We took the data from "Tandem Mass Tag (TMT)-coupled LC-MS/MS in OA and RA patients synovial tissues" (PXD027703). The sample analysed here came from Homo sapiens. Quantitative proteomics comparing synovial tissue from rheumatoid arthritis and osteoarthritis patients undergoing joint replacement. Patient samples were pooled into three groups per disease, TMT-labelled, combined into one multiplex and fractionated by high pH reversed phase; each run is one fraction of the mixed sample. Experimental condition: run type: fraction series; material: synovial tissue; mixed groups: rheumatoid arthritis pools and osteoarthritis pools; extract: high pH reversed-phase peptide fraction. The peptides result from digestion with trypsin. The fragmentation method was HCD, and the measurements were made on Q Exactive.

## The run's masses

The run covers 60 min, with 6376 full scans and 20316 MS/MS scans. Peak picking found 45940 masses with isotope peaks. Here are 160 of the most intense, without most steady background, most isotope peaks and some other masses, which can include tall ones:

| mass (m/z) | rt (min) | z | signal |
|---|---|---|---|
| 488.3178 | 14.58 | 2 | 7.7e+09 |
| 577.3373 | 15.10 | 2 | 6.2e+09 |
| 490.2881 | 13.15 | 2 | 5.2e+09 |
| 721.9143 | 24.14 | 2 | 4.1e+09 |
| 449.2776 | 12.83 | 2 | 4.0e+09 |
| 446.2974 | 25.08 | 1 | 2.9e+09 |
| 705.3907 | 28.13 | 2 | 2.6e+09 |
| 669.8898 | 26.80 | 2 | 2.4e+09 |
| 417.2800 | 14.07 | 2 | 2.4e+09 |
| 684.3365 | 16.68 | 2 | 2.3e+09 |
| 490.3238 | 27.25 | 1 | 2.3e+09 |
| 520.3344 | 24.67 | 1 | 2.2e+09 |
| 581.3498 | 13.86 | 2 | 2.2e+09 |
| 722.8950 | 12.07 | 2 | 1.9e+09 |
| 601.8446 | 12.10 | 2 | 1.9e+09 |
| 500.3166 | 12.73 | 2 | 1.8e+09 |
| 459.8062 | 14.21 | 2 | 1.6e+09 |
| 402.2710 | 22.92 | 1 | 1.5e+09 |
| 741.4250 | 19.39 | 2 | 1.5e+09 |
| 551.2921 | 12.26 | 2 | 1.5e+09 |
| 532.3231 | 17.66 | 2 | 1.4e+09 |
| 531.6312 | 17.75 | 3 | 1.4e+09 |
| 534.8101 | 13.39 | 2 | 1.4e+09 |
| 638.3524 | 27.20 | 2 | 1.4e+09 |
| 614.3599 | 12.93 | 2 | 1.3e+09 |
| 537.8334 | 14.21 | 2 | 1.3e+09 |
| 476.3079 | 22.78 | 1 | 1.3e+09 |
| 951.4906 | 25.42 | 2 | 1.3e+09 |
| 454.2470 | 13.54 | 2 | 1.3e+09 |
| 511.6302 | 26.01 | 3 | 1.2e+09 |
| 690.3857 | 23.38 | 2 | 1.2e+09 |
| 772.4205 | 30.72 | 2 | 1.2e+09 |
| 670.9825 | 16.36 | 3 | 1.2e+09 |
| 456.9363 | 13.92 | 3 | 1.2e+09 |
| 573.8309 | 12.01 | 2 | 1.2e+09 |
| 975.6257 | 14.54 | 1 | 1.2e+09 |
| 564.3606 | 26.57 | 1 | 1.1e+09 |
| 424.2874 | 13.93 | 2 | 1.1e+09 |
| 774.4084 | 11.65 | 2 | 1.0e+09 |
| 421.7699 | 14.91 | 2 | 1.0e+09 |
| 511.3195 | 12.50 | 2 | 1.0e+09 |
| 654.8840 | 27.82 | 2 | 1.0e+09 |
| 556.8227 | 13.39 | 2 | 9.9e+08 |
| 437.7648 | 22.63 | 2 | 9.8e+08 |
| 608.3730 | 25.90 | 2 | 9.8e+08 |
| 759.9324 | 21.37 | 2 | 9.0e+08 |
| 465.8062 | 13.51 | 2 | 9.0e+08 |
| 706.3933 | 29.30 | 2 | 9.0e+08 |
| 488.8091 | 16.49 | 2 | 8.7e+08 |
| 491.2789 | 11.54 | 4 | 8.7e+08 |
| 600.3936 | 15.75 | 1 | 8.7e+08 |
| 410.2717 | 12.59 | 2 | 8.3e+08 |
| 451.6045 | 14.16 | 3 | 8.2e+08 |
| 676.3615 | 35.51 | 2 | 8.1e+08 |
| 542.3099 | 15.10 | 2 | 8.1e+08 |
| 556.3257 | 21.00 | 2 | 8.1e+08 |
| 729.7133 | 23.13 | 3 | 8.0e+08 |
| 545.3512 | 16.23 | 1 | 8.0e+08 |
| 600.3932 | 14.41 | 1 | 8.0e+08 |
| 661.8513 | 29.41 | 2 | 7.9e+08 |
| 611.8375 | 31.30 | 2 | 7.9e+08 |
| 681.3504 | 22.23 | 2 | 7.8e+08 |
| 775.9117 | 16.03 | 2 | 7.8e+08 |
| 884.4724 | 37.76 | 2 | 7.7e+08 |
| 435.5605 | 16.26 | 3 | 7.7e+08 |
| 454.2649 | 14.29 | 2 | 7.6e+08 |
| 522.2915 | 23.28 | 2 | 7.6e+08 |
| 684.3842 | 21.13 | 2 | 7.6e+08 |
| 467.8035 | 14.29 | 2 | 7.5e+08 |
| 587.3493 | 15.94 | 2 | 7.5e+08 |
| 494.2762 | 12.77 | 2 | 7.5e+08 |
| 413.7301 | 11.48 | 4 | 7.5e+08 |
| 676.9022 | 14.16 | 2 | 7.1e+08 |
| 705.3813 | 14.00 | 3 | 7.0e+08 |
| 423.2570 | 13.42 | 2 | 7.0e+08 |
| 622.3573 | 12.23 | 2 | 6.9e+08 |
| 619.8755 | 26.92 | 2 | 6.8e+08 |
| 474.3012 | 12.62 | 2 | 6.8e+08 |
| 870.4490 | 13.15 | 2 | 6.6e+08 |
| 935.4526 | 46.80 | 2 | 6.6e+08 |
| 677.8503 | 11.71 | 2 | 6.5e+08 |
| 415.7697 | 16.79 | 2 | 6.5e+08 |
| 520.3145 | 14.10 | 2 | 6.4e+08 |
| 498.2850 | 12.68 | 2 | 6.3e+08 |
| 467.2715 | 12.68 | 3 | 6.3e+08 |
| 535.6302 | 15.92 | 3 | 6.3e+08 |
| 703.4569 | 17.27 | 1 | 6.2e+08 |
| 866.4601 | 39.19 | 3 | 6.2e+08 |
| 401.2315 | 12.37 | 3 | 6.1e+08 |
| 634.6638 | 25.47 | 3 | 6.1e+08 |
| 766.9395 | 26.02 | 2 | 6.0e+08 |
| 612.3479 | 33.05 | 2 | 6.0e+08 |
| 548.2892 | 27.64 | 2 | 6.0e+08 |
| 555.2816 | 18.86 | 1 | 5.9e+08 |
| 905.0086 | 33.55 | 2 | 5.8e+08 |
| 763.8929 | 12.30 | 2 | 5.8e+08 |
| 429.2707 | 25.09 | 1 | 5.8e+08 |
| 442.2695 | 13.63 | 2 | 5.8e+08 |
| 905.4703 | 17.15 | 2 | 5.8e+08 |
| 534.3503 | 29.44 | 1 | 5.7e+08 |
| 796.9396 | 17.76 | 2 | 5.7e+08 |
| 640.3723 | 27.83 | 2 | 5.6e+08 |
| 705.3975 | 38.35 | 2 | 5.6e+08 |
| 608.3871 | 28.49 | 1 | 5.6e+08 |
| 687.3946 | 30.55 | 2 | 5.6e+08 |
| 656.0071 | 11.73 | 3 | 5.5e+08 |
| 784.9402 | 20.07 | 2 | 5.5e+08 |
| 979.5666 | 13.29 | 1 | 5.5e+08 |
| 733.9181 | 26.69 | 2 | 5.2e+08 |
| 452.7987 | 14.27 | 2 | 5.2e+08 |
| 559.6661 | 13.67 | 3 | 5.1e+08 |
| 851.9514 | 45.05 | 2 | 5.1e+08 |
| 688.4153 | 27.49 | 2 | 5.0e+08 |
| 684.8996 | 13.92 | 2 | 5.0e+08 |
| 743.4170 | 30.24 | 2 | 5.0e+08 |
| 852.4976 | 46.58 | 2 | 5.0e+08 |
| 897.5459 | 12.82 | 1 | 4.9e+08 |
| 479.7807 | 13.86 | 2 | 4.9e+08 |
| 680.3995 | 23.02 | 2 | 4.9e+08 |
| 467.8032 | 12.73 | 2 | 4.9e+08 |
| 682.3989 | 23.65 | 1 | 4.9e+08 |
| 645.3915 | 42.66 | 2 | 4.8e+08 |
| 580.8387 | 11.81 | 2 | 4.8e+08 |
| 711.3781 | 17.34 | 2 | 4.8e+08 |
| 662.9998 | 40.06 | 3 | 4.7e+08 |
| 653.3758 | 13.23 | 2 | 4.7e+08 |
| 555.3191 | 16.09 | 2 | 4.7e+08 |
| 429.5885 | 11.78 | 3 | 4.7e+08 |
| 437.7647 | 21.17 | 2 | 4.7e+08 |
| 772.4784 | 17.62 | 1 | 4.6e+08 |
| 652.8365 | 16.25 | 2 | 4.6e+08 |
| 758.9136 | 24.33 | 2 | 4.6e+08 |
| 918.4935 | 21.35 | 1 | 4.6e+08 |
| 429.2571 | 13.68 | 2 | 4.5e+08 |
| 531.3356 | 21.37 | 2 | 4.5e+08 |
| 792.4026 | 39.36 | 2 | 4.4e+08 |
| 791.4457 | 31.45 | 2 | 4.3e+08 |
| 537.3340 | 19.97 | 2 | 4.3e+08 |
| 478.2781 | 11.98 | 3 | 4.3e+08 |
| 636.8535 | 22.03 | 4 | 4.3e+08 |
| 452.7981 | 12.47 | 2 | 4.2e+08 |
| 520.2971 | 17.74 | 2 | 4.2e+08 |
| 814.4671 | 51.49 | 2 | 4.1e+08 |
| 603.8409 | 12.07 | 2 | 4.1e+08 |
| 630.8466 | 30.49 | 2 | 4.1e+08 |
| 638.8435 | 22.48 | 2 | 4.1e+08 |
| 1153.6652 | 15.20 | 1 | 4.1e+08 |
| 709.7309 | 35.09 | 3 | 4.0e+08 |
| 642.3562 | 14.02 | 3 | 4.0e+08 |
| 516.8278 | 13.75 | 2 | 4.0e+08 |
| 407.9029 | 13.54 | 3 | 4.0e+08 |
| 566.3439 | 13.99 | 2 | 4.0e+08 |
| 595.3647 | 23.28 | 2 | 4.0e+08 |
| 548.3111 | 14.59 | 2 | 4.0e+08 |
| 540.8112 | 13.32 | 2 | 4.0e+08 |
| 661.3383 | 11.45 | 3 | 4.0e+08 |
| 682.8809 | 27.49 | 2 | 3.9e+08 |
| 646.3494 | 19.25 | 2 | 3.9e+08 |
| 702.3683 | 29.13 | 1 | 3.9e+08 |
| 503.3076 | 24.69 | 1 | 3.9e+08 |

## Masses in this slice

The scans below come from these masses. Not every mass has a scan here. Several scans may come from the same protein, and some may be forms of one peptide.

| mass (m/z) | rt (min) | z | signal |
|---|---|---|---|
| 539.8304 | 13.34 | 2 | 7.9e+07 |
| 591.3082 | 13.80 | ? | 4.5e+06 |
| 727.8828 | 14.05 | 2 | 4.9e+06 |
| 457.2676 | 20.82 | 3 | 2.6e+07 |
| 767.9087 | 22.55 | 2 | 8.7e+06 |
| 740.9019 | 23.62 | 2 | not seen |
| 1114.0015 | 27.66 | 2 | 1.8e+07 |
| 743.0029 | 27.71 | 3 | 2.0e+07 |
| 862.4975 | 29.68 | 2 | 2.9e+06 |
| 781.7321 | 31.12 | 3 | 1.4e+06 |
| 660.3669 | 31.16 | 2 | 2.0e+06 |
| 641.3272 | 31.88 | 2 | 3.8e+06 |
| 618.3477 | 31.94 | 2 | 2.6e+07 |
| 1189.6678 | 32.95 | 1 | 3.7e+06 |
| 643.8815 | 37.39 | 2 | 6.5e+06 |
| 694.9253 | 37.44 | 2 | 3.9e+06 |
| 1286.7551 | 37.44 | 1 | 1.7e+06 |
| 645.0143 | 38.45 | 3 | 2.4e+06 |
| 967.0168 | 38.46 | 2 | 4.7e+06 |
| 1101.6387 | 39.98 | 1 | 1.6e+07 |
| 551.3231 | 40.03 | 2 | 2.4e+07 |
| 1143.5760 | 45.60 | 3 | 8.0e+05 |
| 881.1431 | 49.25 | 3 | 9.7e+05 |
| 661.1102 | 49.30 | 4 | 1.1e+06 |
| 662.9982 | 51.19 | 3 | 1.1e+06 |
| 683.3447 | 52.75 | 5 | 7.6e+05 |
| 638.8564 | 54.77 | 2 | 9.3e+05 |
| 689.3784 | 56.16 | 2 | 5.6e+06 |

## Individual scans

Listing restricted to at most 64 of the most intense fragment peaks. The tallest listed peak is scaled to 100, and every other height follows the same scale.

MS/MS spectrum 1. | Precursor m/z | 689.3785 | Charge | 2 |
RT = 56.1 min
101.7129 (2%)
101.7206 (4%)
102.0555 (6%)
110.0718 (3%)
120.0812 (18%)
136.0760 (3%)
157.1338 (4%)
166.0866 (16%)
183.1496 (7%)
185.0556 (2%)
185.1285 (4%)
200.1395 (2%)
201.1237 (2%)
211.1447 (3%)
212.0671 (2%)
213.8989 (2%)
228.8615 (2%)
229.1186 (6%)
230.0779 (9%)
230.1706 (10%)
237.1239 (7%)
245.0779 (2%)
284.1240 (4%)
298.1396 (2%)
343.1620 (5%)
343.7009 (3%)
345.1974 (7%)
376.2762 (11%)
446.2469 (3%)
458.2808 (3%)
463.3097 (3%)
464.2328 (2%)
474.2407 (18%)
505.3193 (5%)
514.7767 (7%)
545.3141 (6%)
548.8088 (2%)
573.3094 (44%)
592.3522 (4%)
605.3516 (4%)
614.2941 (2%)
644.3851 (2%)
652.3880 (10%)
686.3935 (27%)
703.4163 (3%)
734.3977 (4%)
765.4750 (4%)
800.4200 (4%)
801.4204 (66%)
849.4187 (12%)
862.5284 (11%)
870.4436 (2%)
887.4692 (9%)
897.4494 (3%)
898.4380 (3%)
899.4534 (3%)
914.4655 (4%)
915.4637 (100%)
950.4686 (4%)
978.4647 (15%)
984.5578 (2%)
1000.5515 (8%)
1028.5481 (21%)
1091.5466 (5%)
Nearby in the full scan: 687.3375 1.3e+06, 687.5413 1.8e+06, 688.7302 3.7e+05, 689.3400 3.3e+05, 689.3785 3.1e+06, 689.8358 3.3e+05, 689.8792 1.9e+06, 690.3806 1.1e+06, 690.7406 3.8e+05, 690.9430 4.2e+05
Assigned peaks:
102.0555	E immonium
120.0812	F immonium
157.1338	internal LA-CO
166.0866	y1
185.1285	internal LA
201.1237	internal EV-CO
229.1186	internal EV
230.0779	internal DN
230.1706	tag ion
237.1239	y2
343.1620	internal LDN
345.1974	b1
446.2469	a2
474.2407	b2
545.3141	a3
573.3094	b3
686.3935	b4
801.4204	b5
887.4692	a6
897.4494	b6-H2O
898.4380	b6-NH3
915.4637	b6
1000.5515	a7
1028.5481	b7
Putative peptide: (+229.16)-DEVLDNLLAF (near certain)
From: V-type proton ATPase subunit G 1 (ATP6V1G1, O75348)

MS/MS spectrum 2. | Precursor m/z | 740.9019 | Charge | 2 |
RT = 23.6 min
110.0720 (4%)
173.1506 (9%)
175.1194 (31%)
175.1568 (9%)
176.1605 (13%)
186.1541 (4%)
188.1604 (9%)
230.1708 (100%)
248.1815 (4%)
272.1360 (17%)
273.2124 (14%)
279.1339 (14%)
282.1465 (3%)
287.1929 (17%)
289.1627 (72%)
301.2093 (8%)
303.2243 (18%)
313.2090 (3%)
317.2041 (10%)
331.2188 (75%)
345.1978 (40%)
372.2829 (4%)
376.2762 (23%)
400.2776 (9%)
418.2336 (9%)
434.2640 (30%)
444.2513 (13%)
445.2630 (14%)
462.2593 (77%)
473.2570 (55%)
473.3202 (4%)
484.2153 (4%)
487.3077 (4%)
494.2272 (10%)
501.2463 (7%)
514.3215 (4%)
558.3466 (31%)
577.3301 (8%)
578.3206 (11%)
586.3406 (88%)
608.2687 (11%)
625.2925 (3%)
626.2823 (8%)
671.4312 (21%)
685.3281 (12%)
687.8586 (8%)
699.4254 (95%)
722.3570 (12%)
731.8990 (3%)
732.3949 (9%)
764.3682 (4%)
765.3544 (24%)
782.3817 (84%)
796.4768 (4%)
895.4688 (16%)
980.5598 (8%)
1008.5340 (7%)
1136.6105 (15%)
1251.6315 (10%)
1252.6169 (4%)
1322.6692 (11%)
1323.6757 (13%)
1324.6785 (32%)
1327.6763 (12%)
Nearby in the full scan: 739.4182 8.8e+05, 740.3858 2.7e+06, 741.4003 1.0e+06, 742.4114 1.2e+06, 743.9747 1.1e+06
Assigned peaks:
175.1194	y1
230.1708	tag ion
272.1360	y2-NH3
282.1465	internal PPS
289.1627	y2
317.2041	a1
345.1978	b1
445.2630	a2
473.2570	b2
484.2153	y4-NH3
494.2272	internal PPSPN(+0.98)
501.2463	y4
558.3466	a3
586.3406	b3
608.2687	internal PPSPN(+0.98)N
671.4312	a4
685.3281	y6
699.4254	b4
731.8990	precursor-H2O 2+
732.3949	precursor-NH3 2+
764.3682	y7-H2O
765.3544	y7-NH3
782.3817	y7
796.4768	b5
895.4688	y8
980.5598	b7
1136.6105	y10
Putative peptide: (+229.16)-DQLLPPSPN(+0.98)NR (near certain)
From: Collagen alpha-1(VI) chain (COL6A1, P12109)

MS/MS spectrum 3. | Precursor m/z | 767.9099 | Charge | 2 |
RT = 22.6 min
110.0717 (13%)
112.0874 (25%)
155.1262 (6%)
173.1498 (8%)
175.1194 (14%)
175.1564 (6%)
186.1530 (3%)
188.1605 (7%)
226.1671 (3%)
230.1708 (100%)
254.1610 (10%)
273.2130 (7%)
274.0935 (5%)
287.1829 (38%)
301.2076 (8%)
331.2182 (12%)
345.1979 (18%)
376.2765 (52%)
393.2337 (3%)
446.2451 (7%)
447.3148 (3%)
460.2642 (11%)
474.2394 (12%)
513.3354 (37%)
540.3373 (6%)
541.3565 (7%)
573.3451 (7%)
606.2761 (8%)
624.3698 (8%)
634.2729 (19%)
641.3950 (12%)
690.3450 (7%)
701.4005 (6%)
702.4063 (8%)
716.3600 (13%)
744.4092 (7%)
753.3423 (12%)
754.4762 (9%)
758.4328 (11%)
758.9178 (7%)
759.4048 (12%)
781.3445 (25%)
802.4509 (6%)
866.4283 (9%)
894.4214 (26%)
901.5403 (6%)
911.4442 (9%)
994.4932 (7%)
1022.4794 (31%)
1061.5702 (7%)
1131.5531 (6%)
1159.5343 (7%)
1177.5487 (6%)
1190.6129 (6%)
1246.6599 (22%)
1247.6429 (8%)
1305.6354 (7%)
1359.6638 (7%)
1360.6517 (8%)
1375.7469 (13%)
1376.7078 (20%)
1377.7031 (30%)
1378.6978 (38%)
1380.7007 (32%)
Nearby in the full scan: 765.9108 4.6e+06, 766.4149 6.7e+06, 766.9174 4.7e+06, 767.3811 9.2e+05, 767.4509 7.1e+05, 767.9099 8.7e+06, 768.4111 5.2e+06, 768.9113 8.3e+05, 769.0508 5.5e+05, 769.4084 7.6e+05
Assigned peaks: nothing assigned
Putative peptide: no peptide assigned

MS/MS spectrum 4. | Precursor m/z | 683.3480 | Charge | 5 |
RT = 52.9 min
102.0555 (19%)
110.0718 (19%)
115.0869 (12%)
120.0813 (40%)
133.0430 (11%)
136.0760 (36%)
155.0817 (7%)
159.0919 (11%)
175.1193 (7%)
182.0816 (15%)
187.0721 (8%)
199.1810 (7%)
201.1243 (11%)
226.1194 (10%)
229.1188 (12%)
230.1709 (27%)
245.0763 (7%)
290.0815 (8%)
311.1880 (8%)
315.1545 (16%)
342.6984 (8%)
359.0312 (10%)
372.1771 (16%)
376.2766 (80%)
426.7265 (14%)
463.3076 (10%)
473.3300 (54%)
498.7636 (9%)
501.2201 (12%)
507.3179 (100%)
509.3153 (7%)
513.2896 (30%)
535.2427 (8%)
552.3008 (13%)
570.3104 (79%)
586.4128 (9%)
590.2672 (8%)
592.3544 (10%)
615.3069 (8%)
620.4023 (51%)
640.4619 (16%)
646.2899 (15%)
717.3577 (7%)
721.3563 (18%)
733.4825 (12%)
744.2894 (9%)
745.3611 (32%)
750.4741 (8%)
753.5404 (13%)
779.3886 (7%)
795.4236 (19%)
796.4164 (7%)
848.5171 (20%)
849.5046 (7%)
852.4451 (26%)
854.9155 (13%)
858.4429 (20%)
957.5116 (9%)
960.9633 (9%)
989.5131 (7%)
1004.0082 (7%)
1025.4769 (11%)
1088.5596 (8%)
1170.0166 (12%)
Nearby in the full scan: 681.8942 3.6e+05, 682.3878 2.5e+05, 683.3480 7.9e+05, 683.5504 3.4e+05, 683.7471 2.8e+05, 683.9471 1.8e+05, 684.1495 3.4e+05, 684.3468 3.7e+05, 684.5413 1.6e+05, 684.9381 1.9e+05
Assigned peaks:
102.0555	E immonium
110.0718	H immonium
133.0430	C(cam) immonium
155.0817	internal GP
187.0721	internal EG
201.1243	internal LD-CO
226.1194	internal PQ
229.1188	internal LD
230.1709	tag ion
245.0763	internal DE
290.0815	internal EC(+57.02)
376.2766	y1
507.3179	y2
513.2896	b3
552.3008	b4-H2O
570.3104	b4
590.2672	internal PP(+15.99)GHQG
620.4023	y3
721.3563	b13 2+
733.4825	y4
744.2894	internal PDEC(+57.02)EI
795.4236	b6
848.5171	y5
852.4451	b7
854.9155	b16 2+
960.9633	b18 2+
1025.4769	b19 2+
1170.0166	b21 2+
Putative peptide: (+229.16)-GPEGPQGPP(+15.99)GHQGPP(+15.99)GPDEC(+57.02)EILDIIMK(+229.16) (likely)
From: Collagen alpha-1(VI) chain (COL6A1, P12109), if the peptide is right

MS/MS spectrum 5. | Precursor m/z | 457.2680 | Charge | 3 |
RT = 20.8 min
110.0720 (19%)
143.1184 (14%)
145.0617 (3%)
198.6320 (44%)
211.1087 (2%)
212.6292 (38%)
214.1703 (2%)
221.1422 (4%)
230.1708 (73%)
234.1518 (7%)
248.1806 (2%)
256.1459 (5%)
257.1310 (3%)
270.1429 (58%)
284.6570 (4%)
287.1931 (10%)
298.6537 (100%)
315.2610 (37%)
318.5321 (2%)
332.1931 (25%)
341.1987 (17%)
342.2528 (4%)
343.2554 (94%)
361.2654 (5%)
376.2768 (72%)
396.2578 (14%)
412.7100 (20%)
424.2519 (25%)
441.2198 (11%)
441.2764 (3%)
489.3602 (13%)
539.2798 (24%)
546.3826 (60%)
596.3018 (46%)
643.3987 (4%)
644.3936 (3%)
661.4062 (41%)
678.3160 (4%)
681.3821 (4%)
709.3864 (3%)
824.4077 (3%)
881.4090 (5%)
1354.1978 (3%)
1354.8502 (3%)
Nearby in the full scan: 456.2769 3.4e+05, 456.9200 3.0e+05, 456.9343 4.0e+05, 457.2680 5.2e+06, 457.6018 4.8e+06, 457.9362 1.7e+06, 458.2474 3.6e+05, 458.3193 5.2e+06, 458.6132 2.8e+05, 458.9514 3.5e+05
Assigned peaks:
230.1708	tag ion
376.2768	y1
489.3602	y2
546.3826	y3
Putative peptide: (+229.16)-MQTAYGIK(+229.16) (very likely)
From: DNA repair protein RAD51 homolog 2 (RAD51B, O15315)

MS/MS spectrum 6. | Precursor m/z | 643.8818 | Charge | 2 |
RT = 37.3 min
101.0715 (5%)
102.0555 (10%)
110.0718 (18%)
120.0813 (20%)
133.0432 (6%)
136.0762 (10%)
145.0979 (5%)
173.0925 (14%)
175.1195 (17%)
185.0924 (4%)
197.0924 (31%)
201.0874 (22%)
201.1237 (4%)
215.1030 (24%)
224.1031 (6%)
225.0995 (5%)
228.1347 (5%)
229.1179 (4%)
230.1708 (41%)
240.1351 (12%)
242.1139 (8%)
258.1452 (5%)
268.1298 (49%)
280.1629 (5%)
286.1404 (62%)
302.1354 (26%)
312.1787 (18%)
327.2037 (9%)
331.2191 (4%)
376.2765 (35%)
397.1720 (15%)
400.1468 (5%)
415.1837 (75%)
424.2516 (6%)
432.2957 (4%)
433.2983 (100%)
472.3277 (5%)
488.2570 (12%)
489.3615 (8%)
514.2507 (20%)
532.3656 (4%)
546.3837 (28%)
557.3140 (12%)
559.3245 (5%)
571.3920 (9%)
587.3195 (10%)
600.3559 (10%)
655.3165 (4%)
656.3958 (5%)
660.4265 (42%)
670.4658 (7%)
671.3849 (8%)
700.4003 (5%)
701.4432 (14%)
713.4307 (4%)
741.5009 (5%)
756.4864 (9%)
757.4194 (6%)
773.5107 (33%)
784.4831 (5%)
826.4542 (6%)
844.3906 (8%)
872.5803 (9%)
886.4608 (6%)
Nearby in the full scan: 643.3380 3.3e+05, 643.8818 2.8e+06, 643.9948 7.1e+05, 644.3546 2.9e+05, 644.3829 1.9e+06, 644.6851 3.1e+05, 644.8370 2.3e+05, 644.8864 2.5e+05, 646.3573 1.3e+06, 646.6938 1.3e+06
Assigned peaks:
102.0555	E immonium
145.0979	internal TA-CO
173.0925	internal TA
197.0924	b2-H2O
201.0874	internal AE
201.1237	internal EV-CO
215.1030	b2
228.1347	internal LN
229.1179	internal EV
230.1708	tag ion
258.1452	a3
268.1298	b3-H2O
286.1404	b3
302.1354	internal TAE
327.2037	internal VLN
376.2765	y1
397.1720	b4-H2O
415.1837	b4
433.2983	y2
514.2507	b5
546.3837	y3
660.4265	y4
756.4864	y5-NH3
773.5107	y5
872.5803	y6
Putative peptide: (+42.01)-ATAEVLNIGK(+229.16) (near certain)
From: Bifunctional phosphoribosylaminoimidazole carboxylase/phosphoribosylaminoimidazole succinocarboxamide synthetase (PAICS, P22234)

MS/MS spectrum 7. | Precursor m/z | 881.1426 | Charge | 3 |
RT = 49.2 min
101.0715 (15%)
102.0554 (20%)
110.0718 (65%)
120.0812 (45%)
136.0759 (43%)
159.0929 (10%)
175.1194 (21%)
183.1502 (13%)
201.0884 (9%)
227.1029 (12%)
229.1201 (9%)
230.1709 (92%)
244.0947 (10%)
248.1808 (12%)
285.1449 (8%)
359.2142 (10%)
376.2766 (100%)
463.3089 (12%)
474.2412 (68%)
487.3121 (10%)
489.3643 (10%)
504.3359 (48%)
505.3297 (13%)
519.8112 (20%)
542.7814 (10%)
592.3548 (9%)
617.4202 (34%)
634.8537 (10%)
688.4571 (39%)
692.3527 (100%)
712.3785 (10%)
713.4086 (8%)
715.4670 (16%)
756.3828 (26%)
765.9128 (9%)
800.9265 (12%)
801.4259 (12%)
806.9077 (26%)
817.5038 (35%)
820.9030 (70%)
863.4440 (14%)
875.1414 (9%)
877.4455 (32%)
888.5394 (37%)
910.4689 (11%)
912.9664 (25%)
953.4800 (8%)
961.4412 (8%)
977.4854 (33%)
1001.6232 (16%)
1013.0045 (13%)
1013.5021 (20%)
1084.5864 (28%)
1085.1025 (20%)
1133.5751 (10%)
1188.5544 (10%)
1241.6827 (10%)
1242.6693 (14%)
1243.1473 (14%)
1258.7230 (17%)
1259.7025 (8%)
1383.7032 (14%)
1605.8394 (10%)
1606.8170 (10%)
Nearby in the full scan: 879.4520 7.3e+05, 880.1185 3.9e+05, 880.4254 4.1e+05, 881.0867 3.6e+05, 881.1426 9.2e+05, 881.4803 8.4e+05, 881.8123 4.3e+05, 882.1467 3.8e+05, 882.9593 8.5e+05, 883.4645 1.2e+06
Assigned peaks:
101.0715	Q immonium
102.0554	E immonium
201.0884	internal AE
227.1029	internal PE
230.1709	tag ion
244.0947	internal DQ
359.2142	b1
376.2766	y1
474.2412	b2
487.3121	y2-NH3
504.3359	y2
542.7814	b7 2+
617.4202	y3
688.4571	y4
692.3527	b10 2+
712.3785	b4-NH3
756.3828	b11 2+
817.5038	y5
820.9030	b12 2+
875.1414	precursor-H2O 3+
877.4455	b13 2+
888.5394	y6
912.9664	b14 2+
977.4854	b15 2+
1001.6232	y7
1013.0045	b16 2+
1013.5021	b16 2+ isotope
1084.5864	y17 2+
1133.5751	b18 2+
1258.7230	y9
1383.7032	b10
Putative peptide: (+229.16)-EDVRPEEIADQELAEALQK(+229.16) (near certain)
From: Protein DDI1 homolog 2 (DDI2, Q5TDH0)

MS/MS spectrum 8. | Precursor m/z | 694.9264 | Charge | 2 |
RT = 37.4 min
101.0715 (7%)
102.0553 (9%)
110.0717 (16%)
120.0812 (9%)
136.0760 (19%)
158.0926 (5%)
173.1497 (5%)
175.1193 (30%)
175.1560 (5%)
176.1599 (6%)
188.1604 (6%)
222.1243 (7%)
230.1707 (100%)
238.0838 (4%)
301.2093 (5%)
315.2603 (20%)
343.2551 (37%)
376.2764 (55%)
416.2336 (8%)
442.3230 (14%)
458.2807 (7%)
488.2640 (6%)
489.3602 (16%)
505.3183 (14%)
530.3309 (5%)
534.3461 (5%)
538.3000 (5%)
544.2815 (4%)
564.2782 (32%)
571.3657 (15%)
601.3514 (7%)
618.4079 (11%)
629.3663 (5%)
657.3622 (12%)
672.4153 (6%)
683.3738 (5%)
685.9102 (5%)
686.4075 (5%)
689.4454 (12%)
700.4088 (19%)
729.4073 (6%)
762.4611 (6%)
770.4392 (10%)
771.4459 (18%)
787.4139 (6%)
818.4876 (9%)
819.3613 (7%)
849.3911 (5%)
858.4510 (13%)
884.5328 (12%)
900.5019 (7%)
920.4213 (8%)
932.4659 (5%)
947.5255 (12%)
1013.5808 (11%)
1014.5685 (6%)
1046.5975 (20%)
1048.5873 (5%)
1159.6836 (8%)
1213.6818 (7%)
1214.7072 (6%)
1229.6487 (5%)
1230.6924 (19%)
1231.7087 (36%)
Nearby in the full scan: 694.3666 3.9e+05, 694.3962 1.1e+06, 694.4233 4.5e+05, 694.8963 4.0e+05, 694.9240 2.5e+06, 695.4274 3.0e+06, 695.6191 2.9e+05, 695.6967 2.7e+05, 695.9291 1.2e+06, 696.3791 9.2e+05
Assigned peaks:
102.0553	E immonium
230.1707	tag ion
315.2603	a1
343.2551	b1
376.2764	y1
442.3230	b2
505.3183	y2
571.3657	b3
618.4079	y3
672.4153	y4-NH3
686.4075	precursor-NH3 2+
689.4454	y4
700.4088	b4
771.4459	b5
818.4876	y5
884.5328	b6
947.5255	y6
1013.5808	b7
1046.5975	y7
Putative peptide: (+229.16)-LVEEALEK(+229.16) (near certain)
From: Interferon-induced protein with tetratricopeptide repeats 2 (IFIT2, P09913)

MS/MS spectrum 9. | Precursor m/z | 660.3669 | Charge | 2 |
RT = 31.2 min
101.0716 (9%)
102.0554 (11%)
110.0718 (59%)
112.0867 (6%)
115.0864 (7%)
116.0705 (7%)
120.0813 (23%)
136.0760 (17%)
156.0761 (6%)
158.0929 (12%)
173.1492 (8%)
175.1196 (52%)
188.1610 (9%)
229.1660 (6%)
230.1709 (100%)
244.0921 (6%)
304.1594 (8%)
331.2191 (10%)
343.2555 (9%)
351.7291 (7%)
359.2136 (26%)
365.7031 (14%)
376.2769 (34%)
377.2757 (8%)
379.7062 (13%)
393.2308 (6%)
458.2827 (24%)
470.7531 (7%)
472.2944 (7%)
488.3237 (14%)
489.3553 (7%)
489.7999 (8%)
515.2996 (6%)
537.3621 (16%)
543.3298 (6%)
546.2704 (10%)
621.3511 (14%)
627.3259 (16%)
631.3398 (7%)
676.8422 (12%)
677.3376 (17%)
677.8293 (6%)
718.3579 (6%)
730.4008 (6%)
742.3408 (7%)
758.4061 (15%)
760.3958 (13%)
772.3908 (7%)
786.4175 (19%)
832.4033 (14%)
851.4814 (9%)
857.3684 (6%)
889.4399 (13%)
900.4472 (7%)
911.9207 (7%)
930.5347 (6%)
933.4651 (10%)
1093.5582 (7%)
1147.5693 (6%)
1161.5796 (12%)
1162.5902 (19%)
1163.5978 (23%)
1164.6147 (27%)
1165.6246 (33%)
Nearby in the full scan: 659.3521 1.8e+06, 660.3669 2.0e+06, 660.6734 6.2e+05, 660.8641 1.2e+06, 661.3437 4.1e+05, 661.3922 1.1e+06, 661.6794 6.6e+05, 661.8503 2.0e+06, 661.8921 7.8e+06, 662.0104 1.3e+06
Assigned peaks:
101.0716	Q immonium
102.0554	E immonium
112.0867	R-NH3 immonium
158.0929	y1-NH3
175.1196	y1
230.1709	tag ion
331.2191	a1
359.2136	b1
488.3237	y4
832.4033	b5
933.4651	b6
Putative peptide: (+229.16)-EQVMDTLVR (very likely)
From: Deoxyribonuclease-1-like 1 (DNASE1L1, P49184)

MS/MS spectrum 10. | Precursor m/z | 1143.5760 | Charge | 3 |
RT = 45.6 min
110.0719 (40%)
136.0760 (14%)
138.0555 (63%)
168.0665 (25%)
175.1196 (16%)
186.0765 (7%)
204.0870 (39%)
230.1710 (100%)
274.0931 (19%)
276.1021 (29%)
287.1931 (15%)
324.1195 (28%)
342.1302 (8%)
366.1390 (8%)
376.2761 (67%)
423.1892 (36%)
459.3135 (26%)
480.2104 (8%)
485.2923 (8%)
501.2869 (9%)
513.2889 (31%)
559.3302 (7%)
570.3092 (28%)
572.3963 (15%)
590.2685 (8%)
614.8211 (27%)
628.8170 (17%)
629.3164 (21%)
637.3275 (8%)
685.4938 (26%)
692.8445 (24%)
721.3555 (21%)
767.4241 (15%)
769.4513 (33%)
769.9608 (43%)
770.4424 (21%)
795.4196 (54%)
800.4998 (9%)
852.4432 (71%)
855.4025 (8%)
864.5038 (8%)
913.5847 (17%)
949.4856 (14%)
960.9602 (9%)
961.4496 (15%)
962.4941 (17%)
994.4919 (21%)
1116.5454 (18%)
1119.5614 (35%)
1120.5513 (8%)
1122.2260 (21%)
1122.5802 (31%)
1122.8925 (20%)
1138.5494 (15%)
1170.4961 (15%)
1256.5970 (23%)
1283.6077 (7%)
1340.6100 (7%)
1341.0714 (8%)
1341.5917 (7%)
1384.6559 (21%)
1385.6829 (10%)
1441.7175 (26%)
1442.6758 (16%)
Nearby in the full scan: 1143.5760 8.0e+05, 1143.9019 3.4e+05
Assigned peaks:
110.0719	H immonium
230.1710	tag ion
287.1931	b1
324.1195	internal PDE-H2O
342.1302	internal PDE
376.2761	y1
459.3135	y2-CH4SO
480.2104	internal PP(+15.99)GPD
485.2923	a3
513.2889	b3
570.3092	b4
572.3963	y3-CH4SO
590.2685	internal PP(+15.99)GHQG
628.8170	b11 2+
629.3164	b11 2+ isotope
692.8445	b12 2+
721.3555	b13 2+
767.4241	a6
795.4196	b6
852.4432	b7
864.5038	y5
949.4856	b8
960.9602	b18 2+
994.4919	y15 2+
1119.5614	b10
1340.6100	b24 2+
1441.7175	b13
Putative peptide: (+229.16)-GPEGPQGPP(+15.99)GHQGPP(+15.99)GPDEC(+57.02)EILDIIM(+15.99)K(+229.16) (likely)
From: Collagen alpha-1(VI) chain (COL6A1, P12109), if the peptide is right

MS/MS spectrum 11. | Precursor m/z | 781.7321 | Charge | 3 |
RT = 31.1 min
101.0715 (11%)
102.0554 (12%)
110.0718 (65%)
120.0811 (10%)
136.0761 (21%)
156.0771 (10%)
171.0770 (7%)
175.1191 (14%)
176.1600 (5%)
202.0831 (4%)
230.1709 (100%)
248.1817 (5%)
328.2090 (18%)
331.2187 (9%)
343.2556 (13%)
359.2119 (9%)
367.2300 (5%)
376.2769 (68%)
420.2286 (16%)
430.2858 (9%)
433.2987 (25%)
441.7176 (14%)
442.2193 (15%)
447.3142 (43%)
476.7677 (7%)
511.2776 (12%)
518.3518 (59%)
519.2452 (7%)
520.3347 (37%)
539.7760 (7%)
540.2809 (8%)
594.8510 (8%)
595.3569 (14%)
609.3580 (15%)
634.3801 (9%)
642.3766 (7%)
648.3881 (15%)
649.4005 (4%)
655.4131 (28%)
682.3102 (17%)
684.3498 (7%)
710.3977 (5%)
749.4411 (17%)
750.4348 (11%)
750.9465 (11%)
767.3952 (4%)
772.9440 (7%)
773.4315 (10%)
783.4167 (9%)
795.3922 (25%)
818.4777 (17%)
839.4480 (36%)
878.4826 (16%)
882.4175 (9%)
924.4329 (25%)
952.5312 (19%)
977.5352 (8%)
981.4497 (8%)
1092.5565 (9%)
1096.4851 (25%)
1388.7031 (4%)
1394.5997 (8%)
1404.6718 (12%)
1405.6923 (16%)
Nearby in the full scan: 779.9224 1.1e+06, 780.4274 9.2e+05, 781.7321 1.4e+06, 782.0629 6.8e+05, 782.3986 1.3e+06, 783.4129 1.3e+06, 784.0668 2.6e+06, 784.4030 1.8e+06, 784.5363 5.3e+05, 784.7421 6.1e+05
Assigned peaks:
101.0715	Q immonium
102.0554	E immonium
110.0718	H immonium
136.0761	Y immonium
230.1709	tag ion
328.2090	y4 2+
331.2187	a1
359.2119	b1
376.2769	y1
430.2858	y2-NH3
447.3142	y2
518.3518	y3
519.2452	b2
655.4131	y4
682.3102	b3
767.3952	a4
795.3922	b4
818.4777	y5
924.4329	b5
981.4497	b6
1096.4851	b7
Putative peptide: (+229.16)-EC(+57.02)YLEGDQTSLYHAAK(+229.16) (near certain)
From: Vacuolar protein sorting-associated protein 33A (VPS33A, Q96AX1)

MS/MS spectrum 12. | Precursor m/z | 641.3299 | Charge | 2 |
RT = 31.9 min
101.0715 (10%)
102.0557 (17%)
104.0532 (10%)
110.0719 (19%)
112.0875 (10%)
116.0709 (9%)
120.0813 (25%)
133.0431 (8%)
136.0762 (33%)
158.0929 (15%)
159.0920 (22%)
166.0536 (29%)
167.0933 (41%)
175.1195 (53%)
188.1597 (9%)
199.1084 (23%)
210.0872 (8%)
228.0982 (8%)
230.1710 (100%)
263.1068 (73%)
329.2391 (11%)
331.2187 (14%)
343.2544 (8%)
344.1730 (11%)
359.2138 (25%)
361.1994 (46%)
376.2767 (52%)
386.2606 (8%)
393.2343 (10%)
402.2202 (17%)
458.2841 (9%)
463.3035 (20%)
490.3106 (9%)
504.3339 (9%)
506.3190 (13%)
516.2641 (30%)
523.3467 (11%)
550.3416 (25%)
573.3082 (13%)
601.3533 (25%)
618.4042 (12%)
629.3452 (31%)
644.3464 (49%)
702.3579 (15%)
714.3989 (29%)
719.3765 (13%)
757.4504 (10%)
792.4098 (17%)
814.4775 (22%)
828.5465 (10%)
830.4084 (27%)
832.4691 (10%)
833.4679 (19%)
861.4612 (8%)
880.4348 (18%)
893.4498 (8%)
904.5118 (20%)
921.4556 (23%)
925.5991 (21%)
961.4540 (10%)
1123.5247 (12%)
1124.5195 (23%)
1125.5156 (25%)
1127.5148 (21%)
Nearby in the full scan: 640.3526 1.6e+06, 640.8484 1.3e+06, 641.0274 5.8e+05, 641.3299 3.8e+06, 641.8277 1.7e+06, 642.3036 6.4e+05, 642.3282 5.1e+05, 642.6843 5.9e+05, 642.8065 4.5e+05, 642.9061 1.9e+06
Assigned peaks:
102.0557	E immonium
112.0875	R-NH3 immonium
136.0762	Y immonium
158.0929	y1-NH3
159.0920	W immonium
175.1195	y1
230.1710	tag ion
344.1730	y2-NH3
361.1994	y2
402.2202	b2
516.2641	b3
601.3533	a4
629.3452	b4
792.4098	b5
880.4348	y6
921.4556	b6
Putative peptide: (+229.16)-GDNIYEWR (near certain)
From: Ubiquitin-conjugating enzyme E2 E1 (UBE2E1, P51965) (or a close relative)

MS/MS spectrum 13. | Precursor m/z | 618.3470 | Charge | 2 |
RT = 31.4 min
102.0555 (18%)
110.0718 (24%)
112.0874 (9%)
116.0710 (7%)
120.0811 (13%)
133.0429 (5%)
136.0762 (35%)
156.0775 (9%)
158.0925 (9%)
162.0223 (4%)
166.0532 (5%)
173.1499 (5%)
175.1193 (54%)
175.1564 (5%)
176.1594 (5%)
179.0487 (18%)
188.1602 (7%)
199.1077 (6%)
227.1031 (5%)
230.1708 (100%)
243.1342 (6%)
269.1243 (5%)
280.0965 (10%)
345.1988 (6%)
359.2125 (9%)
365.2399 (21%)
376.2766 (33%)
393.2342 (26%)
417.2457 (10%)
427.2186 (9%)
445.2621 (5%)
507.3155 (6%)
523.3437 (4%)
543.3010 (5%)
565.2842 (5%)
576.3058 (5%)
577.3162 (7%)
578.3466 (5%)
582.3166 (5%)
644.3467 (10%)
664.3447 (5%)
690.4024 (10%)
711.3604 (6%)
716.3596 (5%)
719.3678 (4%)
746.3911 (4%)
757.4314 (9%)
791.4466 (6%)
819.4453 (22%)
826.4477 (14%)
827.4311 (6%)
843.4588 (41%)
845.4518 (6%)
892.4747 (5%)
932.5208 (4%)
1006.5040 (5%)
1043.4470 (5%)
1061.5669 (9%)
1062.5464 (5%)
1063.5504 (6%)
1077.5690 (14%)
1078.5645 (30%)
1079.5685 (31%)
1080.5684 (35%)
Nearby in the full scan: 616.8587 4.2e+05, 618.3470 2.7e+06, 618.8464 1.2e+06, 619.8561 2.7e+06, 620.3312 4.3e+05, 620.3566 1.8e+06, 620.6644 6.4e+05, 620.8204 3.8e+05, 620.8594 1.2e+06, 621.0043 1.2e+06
Assigned peaks:
102.0555	E immonium
112.0874	R-NH3 immonium
136.0762	Y immonium
158.0925	y1-NH3
175.1193	y1
230.1708	tag ion
365.2399	a1
393.2342	b1
417.2457	y3
427.2186	internal PSLE
577.3162	b3
690.4024	b4
791.4466	a5
819.4453	b5
843.4588	y7
932.5208	b6
1061.5669	b7
Putative peptide: (+229.16)-YPSLELER (near certain)
From: Heterochromatin protein 1-binding protein 3 (HP1BP3, Q5SSJ5)

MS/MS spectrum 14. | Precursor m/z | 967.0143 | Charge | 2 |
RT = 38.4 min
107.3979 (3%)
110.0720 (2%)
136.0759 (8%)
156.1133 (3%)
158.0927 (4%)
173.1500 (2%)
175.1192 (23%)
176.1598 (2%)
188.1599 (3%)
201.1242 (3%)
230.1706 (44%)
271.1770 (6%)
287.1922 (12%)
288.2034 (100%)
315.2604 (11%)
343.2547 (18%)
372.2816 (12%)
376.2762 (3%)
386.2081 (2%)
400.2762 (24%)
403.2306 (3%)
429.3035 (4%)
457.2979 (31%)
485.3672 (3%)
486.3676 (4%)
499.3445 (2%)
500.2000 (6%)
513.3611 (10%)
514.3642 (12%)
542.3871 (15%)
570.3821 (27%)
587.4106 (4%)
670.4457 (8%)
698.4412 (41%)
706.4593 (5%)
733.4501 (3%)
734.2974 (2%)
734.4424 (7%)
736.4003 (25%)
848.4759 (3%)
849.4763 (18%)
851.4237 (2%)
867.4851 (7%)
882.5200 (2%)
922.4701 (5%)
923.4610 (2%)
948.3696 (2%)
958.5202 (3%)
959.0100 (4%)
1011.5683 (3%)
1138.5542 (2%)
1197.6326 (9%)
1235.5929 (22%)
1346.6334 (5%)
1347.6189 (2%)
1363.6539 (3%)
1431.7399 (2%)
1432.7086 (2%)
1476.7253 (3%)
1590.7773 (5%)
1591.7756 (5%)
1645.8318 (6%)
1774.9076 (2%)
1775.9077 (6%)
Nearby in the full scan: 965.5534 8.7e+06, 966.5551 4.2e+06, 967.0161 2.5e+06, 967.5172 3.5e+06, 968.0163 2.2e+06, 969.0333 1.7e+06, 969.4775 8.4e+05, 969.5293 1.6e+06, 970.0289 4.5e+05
Assigned peaks:
136.0759	Y immonium
158.0927	y1-NH3
175.1192	y1
230.1706	tag ion
271.1770	y2-NH3
288.2034	y2
315.2604	a1
343.2547	b1
386.2081	y3-NH3
403.2306	y3
429.3035	a2
457.2979	b2
500.2000	internal PSEAD
542.3871	a3
570.3821	b3
670.4457	a4
698.4412	b4
736.4003	y6
851.4237	y7
882.5200	b6
922.4701	y8
1011.5683	b7
1197.6326	b9
1235.5929	y11
1346.6334	y12-NH3
1363.6539	y12
1431.7399	b11
1476.7253	y13
1590.7773	y14
1591.7756	y14 isotope
1645.8318	b13
Putative peptide: (+229.16)-LNIQPSEADYAVDIR (near certain)
From: UDP-glucose:glycoprotein glucosyltransferase 1 (UGGT1, Q9NYU2)

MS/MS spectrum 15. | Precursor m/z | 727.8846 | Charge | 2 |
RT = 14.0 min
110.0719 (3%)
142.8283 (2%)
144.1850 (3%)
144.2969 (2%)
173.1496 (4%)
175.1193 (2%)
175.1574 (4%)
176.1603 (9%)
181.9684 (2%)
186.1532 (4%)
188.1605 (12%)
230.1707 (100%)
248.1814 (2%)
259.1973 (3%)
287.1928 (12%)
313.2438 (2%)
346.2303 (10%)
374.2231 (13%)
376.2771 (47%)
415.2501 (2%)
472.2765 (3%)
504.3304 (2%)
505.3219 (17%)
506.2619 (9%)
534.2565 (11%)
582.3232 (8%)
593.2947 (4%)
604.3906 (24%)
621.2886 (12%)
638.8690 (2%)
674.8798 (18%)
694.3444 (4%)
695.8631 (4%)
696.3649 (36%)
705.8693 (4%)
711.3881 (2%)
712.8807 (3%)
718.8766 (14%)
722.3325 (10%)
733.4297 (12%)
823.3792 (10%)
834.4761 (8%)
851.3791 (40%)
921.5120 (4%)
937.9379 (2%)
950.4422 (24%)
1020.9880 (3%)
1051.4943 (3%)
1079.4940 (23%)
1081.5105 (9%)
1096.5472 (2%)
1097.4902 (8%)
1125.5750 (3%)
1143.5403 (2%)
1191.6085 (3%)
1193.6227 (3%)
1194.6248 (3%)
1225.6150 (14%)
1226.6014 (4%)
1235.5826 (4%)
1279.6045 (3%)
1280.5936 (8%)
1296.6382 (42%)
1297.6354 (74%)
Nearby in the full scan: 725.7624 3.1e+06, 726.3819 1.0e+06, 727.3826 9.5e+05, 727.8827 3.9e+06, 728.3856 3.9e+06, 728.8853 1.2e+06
Assigned peaks:
230.1707	tag ion
259.1973	a1
287.1928	b1
346.2303	a2
374.2231	b2
376.2771	y1
505.3219	y2
506.2619	a3
534.2565	b3
593.2947	a4
604.3906	y3
621.2886	b4
694.3444	a5
718.8766	precursor-H2O 2+
722.3325	b5
733.4297	y4
823.3792	a6
834.4761	y5
851.3791	b6
921.5120	y6
950.4422	b7
1051.4943	a8
1079.4940	b8
Putative peptide: (+229.16)-GSC(+57.02)STEVEK(+229.16) (near certain)
From: V-type proton ATPase subunit G 1 (ATP6V1G1, O75348)

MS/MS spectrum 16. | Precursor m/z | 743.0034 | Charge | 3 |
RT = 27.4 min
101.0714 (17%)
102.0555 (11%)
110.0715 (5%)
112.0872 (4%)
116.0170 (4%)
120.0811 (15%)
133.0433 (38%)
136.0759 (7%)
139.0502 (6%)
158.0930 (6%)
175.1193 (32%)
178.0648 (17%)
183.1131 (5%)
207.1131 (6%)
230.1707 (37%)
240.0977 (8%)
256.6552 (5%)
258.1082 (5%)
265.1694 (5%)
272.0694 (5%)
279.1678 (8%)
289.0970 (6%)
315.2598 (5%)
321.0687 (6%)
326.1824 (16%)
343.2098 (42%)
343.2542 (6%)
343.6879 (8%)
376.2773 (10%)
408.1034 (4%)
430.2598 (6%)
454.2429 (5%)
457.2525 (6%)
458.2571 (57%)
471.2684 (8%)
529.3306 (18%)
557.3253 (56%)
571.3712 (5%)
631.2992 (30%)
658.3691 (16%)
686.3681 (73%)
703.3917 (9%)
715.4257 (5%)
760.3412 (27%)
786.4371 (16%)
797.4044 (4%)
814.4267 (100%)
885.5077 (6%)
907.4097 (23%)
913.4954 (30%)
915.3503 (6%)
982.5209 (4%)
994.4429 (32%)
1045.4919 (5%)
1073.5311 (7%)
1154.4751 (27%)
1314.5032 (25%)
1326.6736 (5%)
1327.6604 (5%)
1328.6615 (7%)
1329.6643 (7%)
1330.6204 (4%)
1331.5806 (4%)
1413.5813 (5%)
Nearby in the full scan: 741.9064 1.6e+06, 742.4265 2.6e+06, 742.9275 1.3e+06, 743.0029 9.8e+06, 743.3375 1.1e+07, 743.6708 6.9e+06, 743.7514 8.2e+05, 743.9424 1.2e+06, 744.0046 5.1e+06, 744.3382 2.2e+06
Assigned peaks:
101.0714	Q immonium
102.0555	E immonium
112.0872	R-NH3 immonium
120.0811	F immonium
133.0433	C(cam) immonium
158.0930	y1-NH3
175.1193	y1
230.1707	tag ion
240.0977	internal EQ-H2O
258.1082	internal EQ
289.0970	internal C(+57.02)Q
321.0687	internal C(+57.02)C(+57.02)
326.1824	y3-NH3
343.2098	y3
408.1034	internal C(+57.02)C(+57.02)S
430.2598	a2
454.2429	y4-NH3
458.2571	b2
471.2684	y4
529.3306	a3
557.3253	b3
631.2992	y5
658.3691	a4
686.3681	b4
760.3412	y6
786.4371	a5
797.4044	b5-NH3
814.4267	b5
907.4097	y7
913.4954	b6
994.4429	y8
1073.5311	b7
1154.4751	y9
1314.5032	y10
1413.5813	y11
Putative peptide: (+229.16)-NNVEQVC(+57.02)C(+57.02)SFEC(+57.02)QPAR (near certain)
From: Collagen alpha-1(VI) chain (COL6A1, P12109)

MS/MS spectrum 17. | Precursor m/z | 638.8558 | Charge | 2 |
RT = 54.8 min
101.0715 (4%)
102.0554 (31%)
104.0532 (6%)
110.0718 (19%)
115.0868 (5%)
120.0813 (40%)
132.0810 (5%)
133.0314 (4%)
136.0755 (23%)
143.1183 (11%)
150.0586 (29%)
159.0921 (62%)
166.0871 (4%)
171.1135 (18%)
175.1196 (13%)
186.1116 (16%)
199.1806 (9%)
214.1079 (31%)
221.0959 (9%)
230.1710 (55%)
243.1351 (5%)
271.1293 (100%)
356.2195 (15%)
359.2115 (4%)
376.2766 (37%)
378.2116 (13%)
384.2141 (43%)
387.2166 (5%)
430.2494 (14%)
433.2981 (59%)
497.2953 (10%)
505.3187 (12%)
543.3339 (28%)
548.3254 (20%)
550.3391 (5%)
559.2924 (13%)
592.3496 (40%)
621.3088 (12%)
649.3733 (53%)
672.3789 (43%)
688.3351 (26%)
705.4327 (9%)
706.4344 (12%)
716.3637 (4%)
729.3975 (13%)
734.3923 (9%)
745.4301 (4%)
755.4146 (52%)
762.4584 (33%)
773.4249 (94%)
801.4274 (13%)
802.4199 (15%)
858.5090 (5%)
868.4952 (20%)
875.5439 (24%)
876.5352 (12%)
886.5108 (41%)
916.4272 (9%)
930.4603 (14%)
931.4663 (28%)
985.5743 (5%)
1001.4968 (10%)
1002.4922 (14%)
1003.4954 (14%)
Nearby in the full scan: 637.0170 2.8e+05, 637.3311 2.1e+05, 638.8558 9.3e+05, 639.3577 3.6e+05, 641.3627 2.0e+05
Assigned peaks:
102.0554	E immonium
104.0532	M immonium
150.0586	y1
221.0959	y2
230.1710	tag ion
359.2115	b1
430.2494	b2
543.3339	b3
672.3789	b4
716.3637	y7-H2O
745.4301	a5
755.4146	b5-H2O
773.4249	b5
858.5090	a6
868.4952	b6-H2O
886.5108	b6
985.5743	b7
Putative peptide: (+229.16)-EAIETIVAAM (near certain)
From: Guanine nucleotide-binding protein G(s) subunit alpha isoforms short (GNAS, P63092)

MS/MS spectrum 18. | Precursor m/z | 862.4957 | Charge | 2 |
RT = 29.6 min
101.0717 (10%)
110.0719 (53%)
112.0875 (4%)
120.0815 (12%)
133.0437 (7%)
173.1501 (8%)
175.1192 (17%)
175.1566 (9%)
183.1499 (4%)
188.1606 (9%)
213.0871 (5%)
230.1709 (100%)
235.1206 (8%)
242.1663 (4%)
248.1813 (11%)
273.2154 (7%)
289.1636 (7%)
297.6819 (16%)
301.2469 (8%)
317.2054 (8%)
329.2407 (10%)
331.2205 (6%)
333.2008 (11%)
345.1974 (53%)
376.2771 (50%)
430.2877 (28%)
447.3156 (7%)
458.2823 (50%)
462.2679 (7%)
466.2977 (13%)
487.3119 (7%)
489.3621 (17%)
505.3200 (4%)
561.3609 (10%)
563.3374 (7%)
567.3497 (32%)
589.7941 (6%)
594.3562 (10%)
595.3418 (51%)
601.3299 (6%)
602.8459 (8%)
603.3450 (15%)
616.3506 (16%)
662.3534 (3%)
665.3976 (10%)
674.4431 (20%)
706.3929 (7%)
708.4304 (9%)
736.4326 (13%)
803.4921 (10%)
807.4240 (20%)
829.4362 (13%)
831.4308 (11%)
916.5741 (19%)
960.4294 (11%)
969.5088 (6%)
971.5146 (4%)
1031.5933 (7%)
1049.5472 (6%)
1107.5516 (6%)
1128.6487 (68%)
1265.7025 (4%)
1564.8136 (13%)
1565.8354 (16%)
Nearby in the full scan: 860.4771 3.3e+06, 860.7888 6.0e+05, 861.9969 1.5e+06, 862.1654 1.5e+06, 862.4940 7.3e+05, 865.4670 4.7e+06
Assigned peaks:
101.0717	Q immonium
110.0719	H immonium
213.0871	internal PD
230.1709	tag ion
235.1206	internal HP
317.2054	a1
345.1974	b1
376.2771	y1
430.2877	a2
458.2823	b2
489.3621	y2
567.3497	a3
595.3418	b3
674.4431	y4
803.4921	y5
807.4240	b5
916.5741	y6
1031.5933	y7
1049.5472	b7
1128.6487	y8
1265.7025	y9
Putative peptide: (+229.16)-DLHPDLEGQLK(+229.16) via the M+1 peak (near certain)
From: UDP-glucose:glycoprotein glucosyltransferase 1 (UGGT1, Q9NYU2)

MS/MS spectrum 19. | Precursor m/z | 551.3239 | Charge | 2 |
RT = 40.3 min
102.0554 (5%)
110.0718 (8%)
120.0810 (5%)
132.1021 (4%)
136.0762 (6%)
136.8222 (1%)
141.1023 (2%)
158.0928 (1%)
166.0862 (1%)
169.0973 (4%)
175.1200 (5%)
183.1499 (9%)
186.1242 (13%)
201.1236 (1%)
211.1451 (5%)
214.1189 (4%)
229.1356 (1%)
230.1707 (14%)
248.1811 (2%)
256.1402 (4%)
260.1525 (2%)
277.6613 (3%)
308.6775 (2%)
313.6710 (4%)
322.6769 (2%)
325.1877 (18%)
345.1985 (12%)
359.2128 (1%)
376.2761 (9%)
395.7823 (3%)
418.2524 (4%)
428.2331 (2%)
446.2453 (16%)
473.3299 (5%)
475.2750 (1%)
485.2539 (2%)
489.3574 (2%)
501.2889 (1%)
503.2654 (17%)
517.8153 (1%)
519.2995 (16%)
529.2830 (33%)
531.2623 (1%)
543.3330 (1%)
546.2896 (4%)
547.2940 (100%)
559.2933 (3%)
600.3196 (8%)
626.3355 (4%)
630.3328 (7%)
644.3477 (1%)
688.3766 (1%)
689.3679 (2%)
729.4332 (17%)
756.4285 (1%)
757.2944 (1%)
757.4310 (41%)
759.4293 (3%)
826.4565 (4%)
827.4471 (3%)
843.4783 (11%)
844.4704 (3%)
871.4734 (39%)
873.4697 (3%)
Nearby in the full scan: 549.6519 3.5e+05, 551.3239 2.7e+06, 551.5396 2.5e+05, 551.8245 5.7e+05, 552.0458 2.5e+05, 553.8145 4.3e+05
Assigned peaks:
132.1021	y1
183.1499	internal PL-CO
186.1242	internal NV-CO
211.1451	internal PL
214.1189	internal NV
230.1707	tag ion
325.1877	internal PLN
345.1985	b1
418.2524	a2
428.2331	b2-H2O
446.2453	b2
519.2995	a3
529.2830	b3-H2O
547.2940	b3
626.3355	b4-H2O
644.3477	b4
729.4332	a5
757.4310	b5
843.4783	a6
871.4734	b6
Putative peptide: (+229.16)-DTTPLNVL (near certain)
From: Collagen alpha-1(VI) chain (COL6A1, P12109)

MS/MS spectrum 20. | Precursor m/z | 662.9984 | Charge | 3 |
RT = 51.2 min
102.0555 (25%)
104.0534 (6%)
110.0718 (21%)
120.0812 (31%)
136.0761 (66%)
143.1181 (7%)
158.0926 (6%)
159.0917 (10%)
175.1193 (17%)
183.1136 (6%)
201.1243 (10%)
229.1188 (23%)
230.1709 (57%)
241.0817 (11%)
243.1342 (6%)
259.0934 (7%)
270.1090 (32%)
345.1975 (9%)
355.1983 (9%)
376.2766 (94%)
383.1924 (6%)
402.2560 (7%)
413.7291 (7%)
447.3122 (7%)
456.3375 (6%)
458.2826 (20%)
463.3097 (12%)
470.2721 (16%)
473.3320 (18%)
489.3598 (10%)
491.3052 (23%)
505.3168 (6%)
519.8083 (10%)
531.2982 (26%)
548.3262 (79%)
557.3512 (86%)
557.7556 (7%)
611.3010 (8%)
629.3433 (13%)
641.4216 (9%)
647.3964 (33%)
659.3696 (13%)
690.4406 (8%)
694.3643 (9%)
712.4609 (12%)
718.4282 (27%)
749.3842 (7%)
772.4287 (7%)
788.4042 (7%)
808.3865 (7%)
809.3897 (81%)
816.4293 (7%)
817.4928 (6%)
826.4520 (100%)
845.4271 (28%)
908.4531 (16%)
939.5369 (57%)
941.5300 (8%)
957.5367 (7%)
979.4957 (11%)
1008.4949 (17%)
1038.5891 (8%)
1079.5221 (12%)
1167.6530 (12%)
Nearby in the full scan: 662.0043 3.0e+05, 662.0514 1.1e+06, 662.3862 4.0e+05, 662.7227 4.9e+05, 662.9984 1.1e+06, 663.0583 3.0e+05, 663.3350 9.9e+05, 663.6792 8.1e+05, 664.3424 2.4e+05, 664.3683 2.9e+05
Assigned peaks:
102.0555	E immonium
110.0718	H immonium
120.0812	F immonium
136.0761	Y immonium
158.0926	y1-NH3
175.1193	y1
230.1709	tag ion
402.2560	b2
531.2982	b3
659.3696	y5
694.3643	b4
788.4042	y6
809.3897	b5
845.4271	y7
908.4531	b6
979.4957	b7
1008.4949	y8
1079.5221	y9
Putative peptide: (+229.16)-TAEYDVAYGESHLFR (near certain)
From: Collagen alpha-1(VI) chain (COL6A1, P12109)
Looks chimeric with: (+229.16)-DIVPGDIVEVAVGDK(+229.16), charge 3, m/z 662.05; its peaks: y1 376.2766, b2 458.2826, y2 491.3052, y3 548.3262, b3 557.3512, y4 647.3964, y5 718.4282, b6 826.4520, b7 939.5369, b9 1167.6530

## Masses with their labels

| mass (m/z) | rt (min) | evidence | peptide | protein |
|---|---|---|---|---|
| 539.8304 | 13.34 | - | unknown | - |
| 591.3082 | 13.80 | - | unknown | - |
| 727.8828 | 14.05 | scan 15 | (+229.16)-GSC(+57.02)STEVEK(+229.16) | ATP6V1G1 |
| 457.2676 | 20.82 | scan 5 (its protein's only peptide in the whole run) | (+229.16)-MQTAYGIK(+229.16) | RAD51B (rests on one peptide) |
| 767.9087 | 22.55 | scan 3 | unknown | - |
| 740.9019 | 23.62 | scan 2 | (+229.16)-DQLLPPSPN(+0.98)NR | COL6A1 |
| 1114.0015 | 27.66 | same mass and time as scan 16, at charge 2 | (+229.16)-NNVEQVC(+57.02)C(+57.02)SFEC(+57.02)QPAR | COL6A1 |
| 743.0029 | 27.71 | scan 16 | (+229.16)-NNVEQVC(+57.02)C(+57.02)SFEC(+57.02)QPAR | COL6A1 |
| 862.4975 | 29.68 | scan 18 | (+229.16)-DLHPDLEGQLK(+229.16) via the M+1 peak | UGGT1 |
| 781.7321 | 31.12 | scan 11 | (+229.16)-EC(+57.02)YLEGDQTSLYHAAK(+229.16) | VPS33A |
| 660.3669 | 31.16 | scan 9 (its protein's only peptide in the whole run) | (+229.16)-EQVMDTLVR | DNASE1L1 (rests on one peptide) |
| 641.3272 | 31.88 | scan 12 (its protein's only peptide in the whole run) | (+229.16)-GDNIYEWR | UBE2E1 (or a close relative) (rests on one peptide) |
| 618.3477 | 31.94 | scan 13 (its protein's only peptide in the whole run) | (+229.16)-YPSLELER | HP1BP3 (rests on one peptide) |
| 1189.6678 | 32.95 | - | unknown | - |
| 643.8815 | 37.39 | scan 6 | (+42.01)-ATAEVLNIGK(+229.16) | PAICS |
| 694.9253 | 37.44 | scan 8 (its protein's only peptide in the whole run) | (+229.16)-LVEEALEK(+229.16) | IFIT2 (rests on one peptide) |
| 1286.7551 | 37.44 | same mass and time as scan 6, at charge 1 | (+42.01)-ATAEVLNIGK(+229.16) | PAICS |
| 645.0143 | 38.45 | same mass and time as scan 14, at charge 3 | (+229.16)-LNIQPSEADYAVDIR | UGGT1 |
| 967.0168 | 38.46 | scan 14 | (+229.16)-LNIQPSEADYAVDIR | UGGT1 |
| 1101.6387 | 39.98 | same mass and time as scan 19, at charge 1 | (+229.16)-DTTPLNVL | COL6A1 |
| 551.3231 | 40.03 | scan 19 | (+229.16)-DTTPLNVL | COL6A1 |
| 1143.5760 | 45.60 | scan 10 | (+229.16)-GPEGPQGPP(+15.99)GHQGPP(+15.99)GPDEC(+57.02)EILDIIM(+15.99)K(+229.16) (uncertain) | COL6A1, if the peptide is right |
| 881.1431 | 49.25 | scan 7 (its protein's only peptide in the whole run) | (+229.16)-EDVRPEEIADQELAEALQK(+229.16) | DDI2 (rests on one peptide) |
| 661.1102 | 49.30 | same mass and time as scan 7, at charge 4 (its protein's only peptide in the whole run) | (+229.16)-EDVRPEEIADQELAEALQK(+229.16) | DDI2 (rests on one peptide) |
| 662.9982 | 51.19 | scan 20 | (+229.16)-TAEYDVAYGESHLFR | COL6A1 |
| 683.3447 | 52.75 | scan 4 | (+229.16)-GPEGPQGPP(+15.99)GHQGPP(+15.99)GPDEC(+57.02)EILDIIMK(+229.16) (uncertain) | COL6A1, if the peptide is right |
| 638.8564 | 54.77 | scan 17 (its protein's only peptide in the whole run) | (+229.16)-EAIETIVAAM | GNAS (rests on one peptide) |
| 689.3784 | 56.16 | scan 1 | (+229.16)-DEVLDNLLAF | ATP6V1G1 |

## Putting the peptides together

- Scans 1 and 15: 2 peptides of V-type proton ATPase subunit G 1 (ATP6V1G1, O75348). These scans cover residues 67-75 and 93-102 of its 118 residues.
- Scans 2, 16, 19 and 20: 4 peptides of Collagen alpha-1(VI) chain (COL6A1, P12109). These scans cover residues 241-256, 712-722, 737-744 and 991-1005 of its 1028 residues. Scans 4 and 10 may belong here too.
- Scans 14 and 18: 2 peptides of UDP-glucose:glycoprotein glucosyltransferase 1 (UGGT1, Q9NYU2). These scans cover residues 292-302 and 440-454 of its 1555 residues.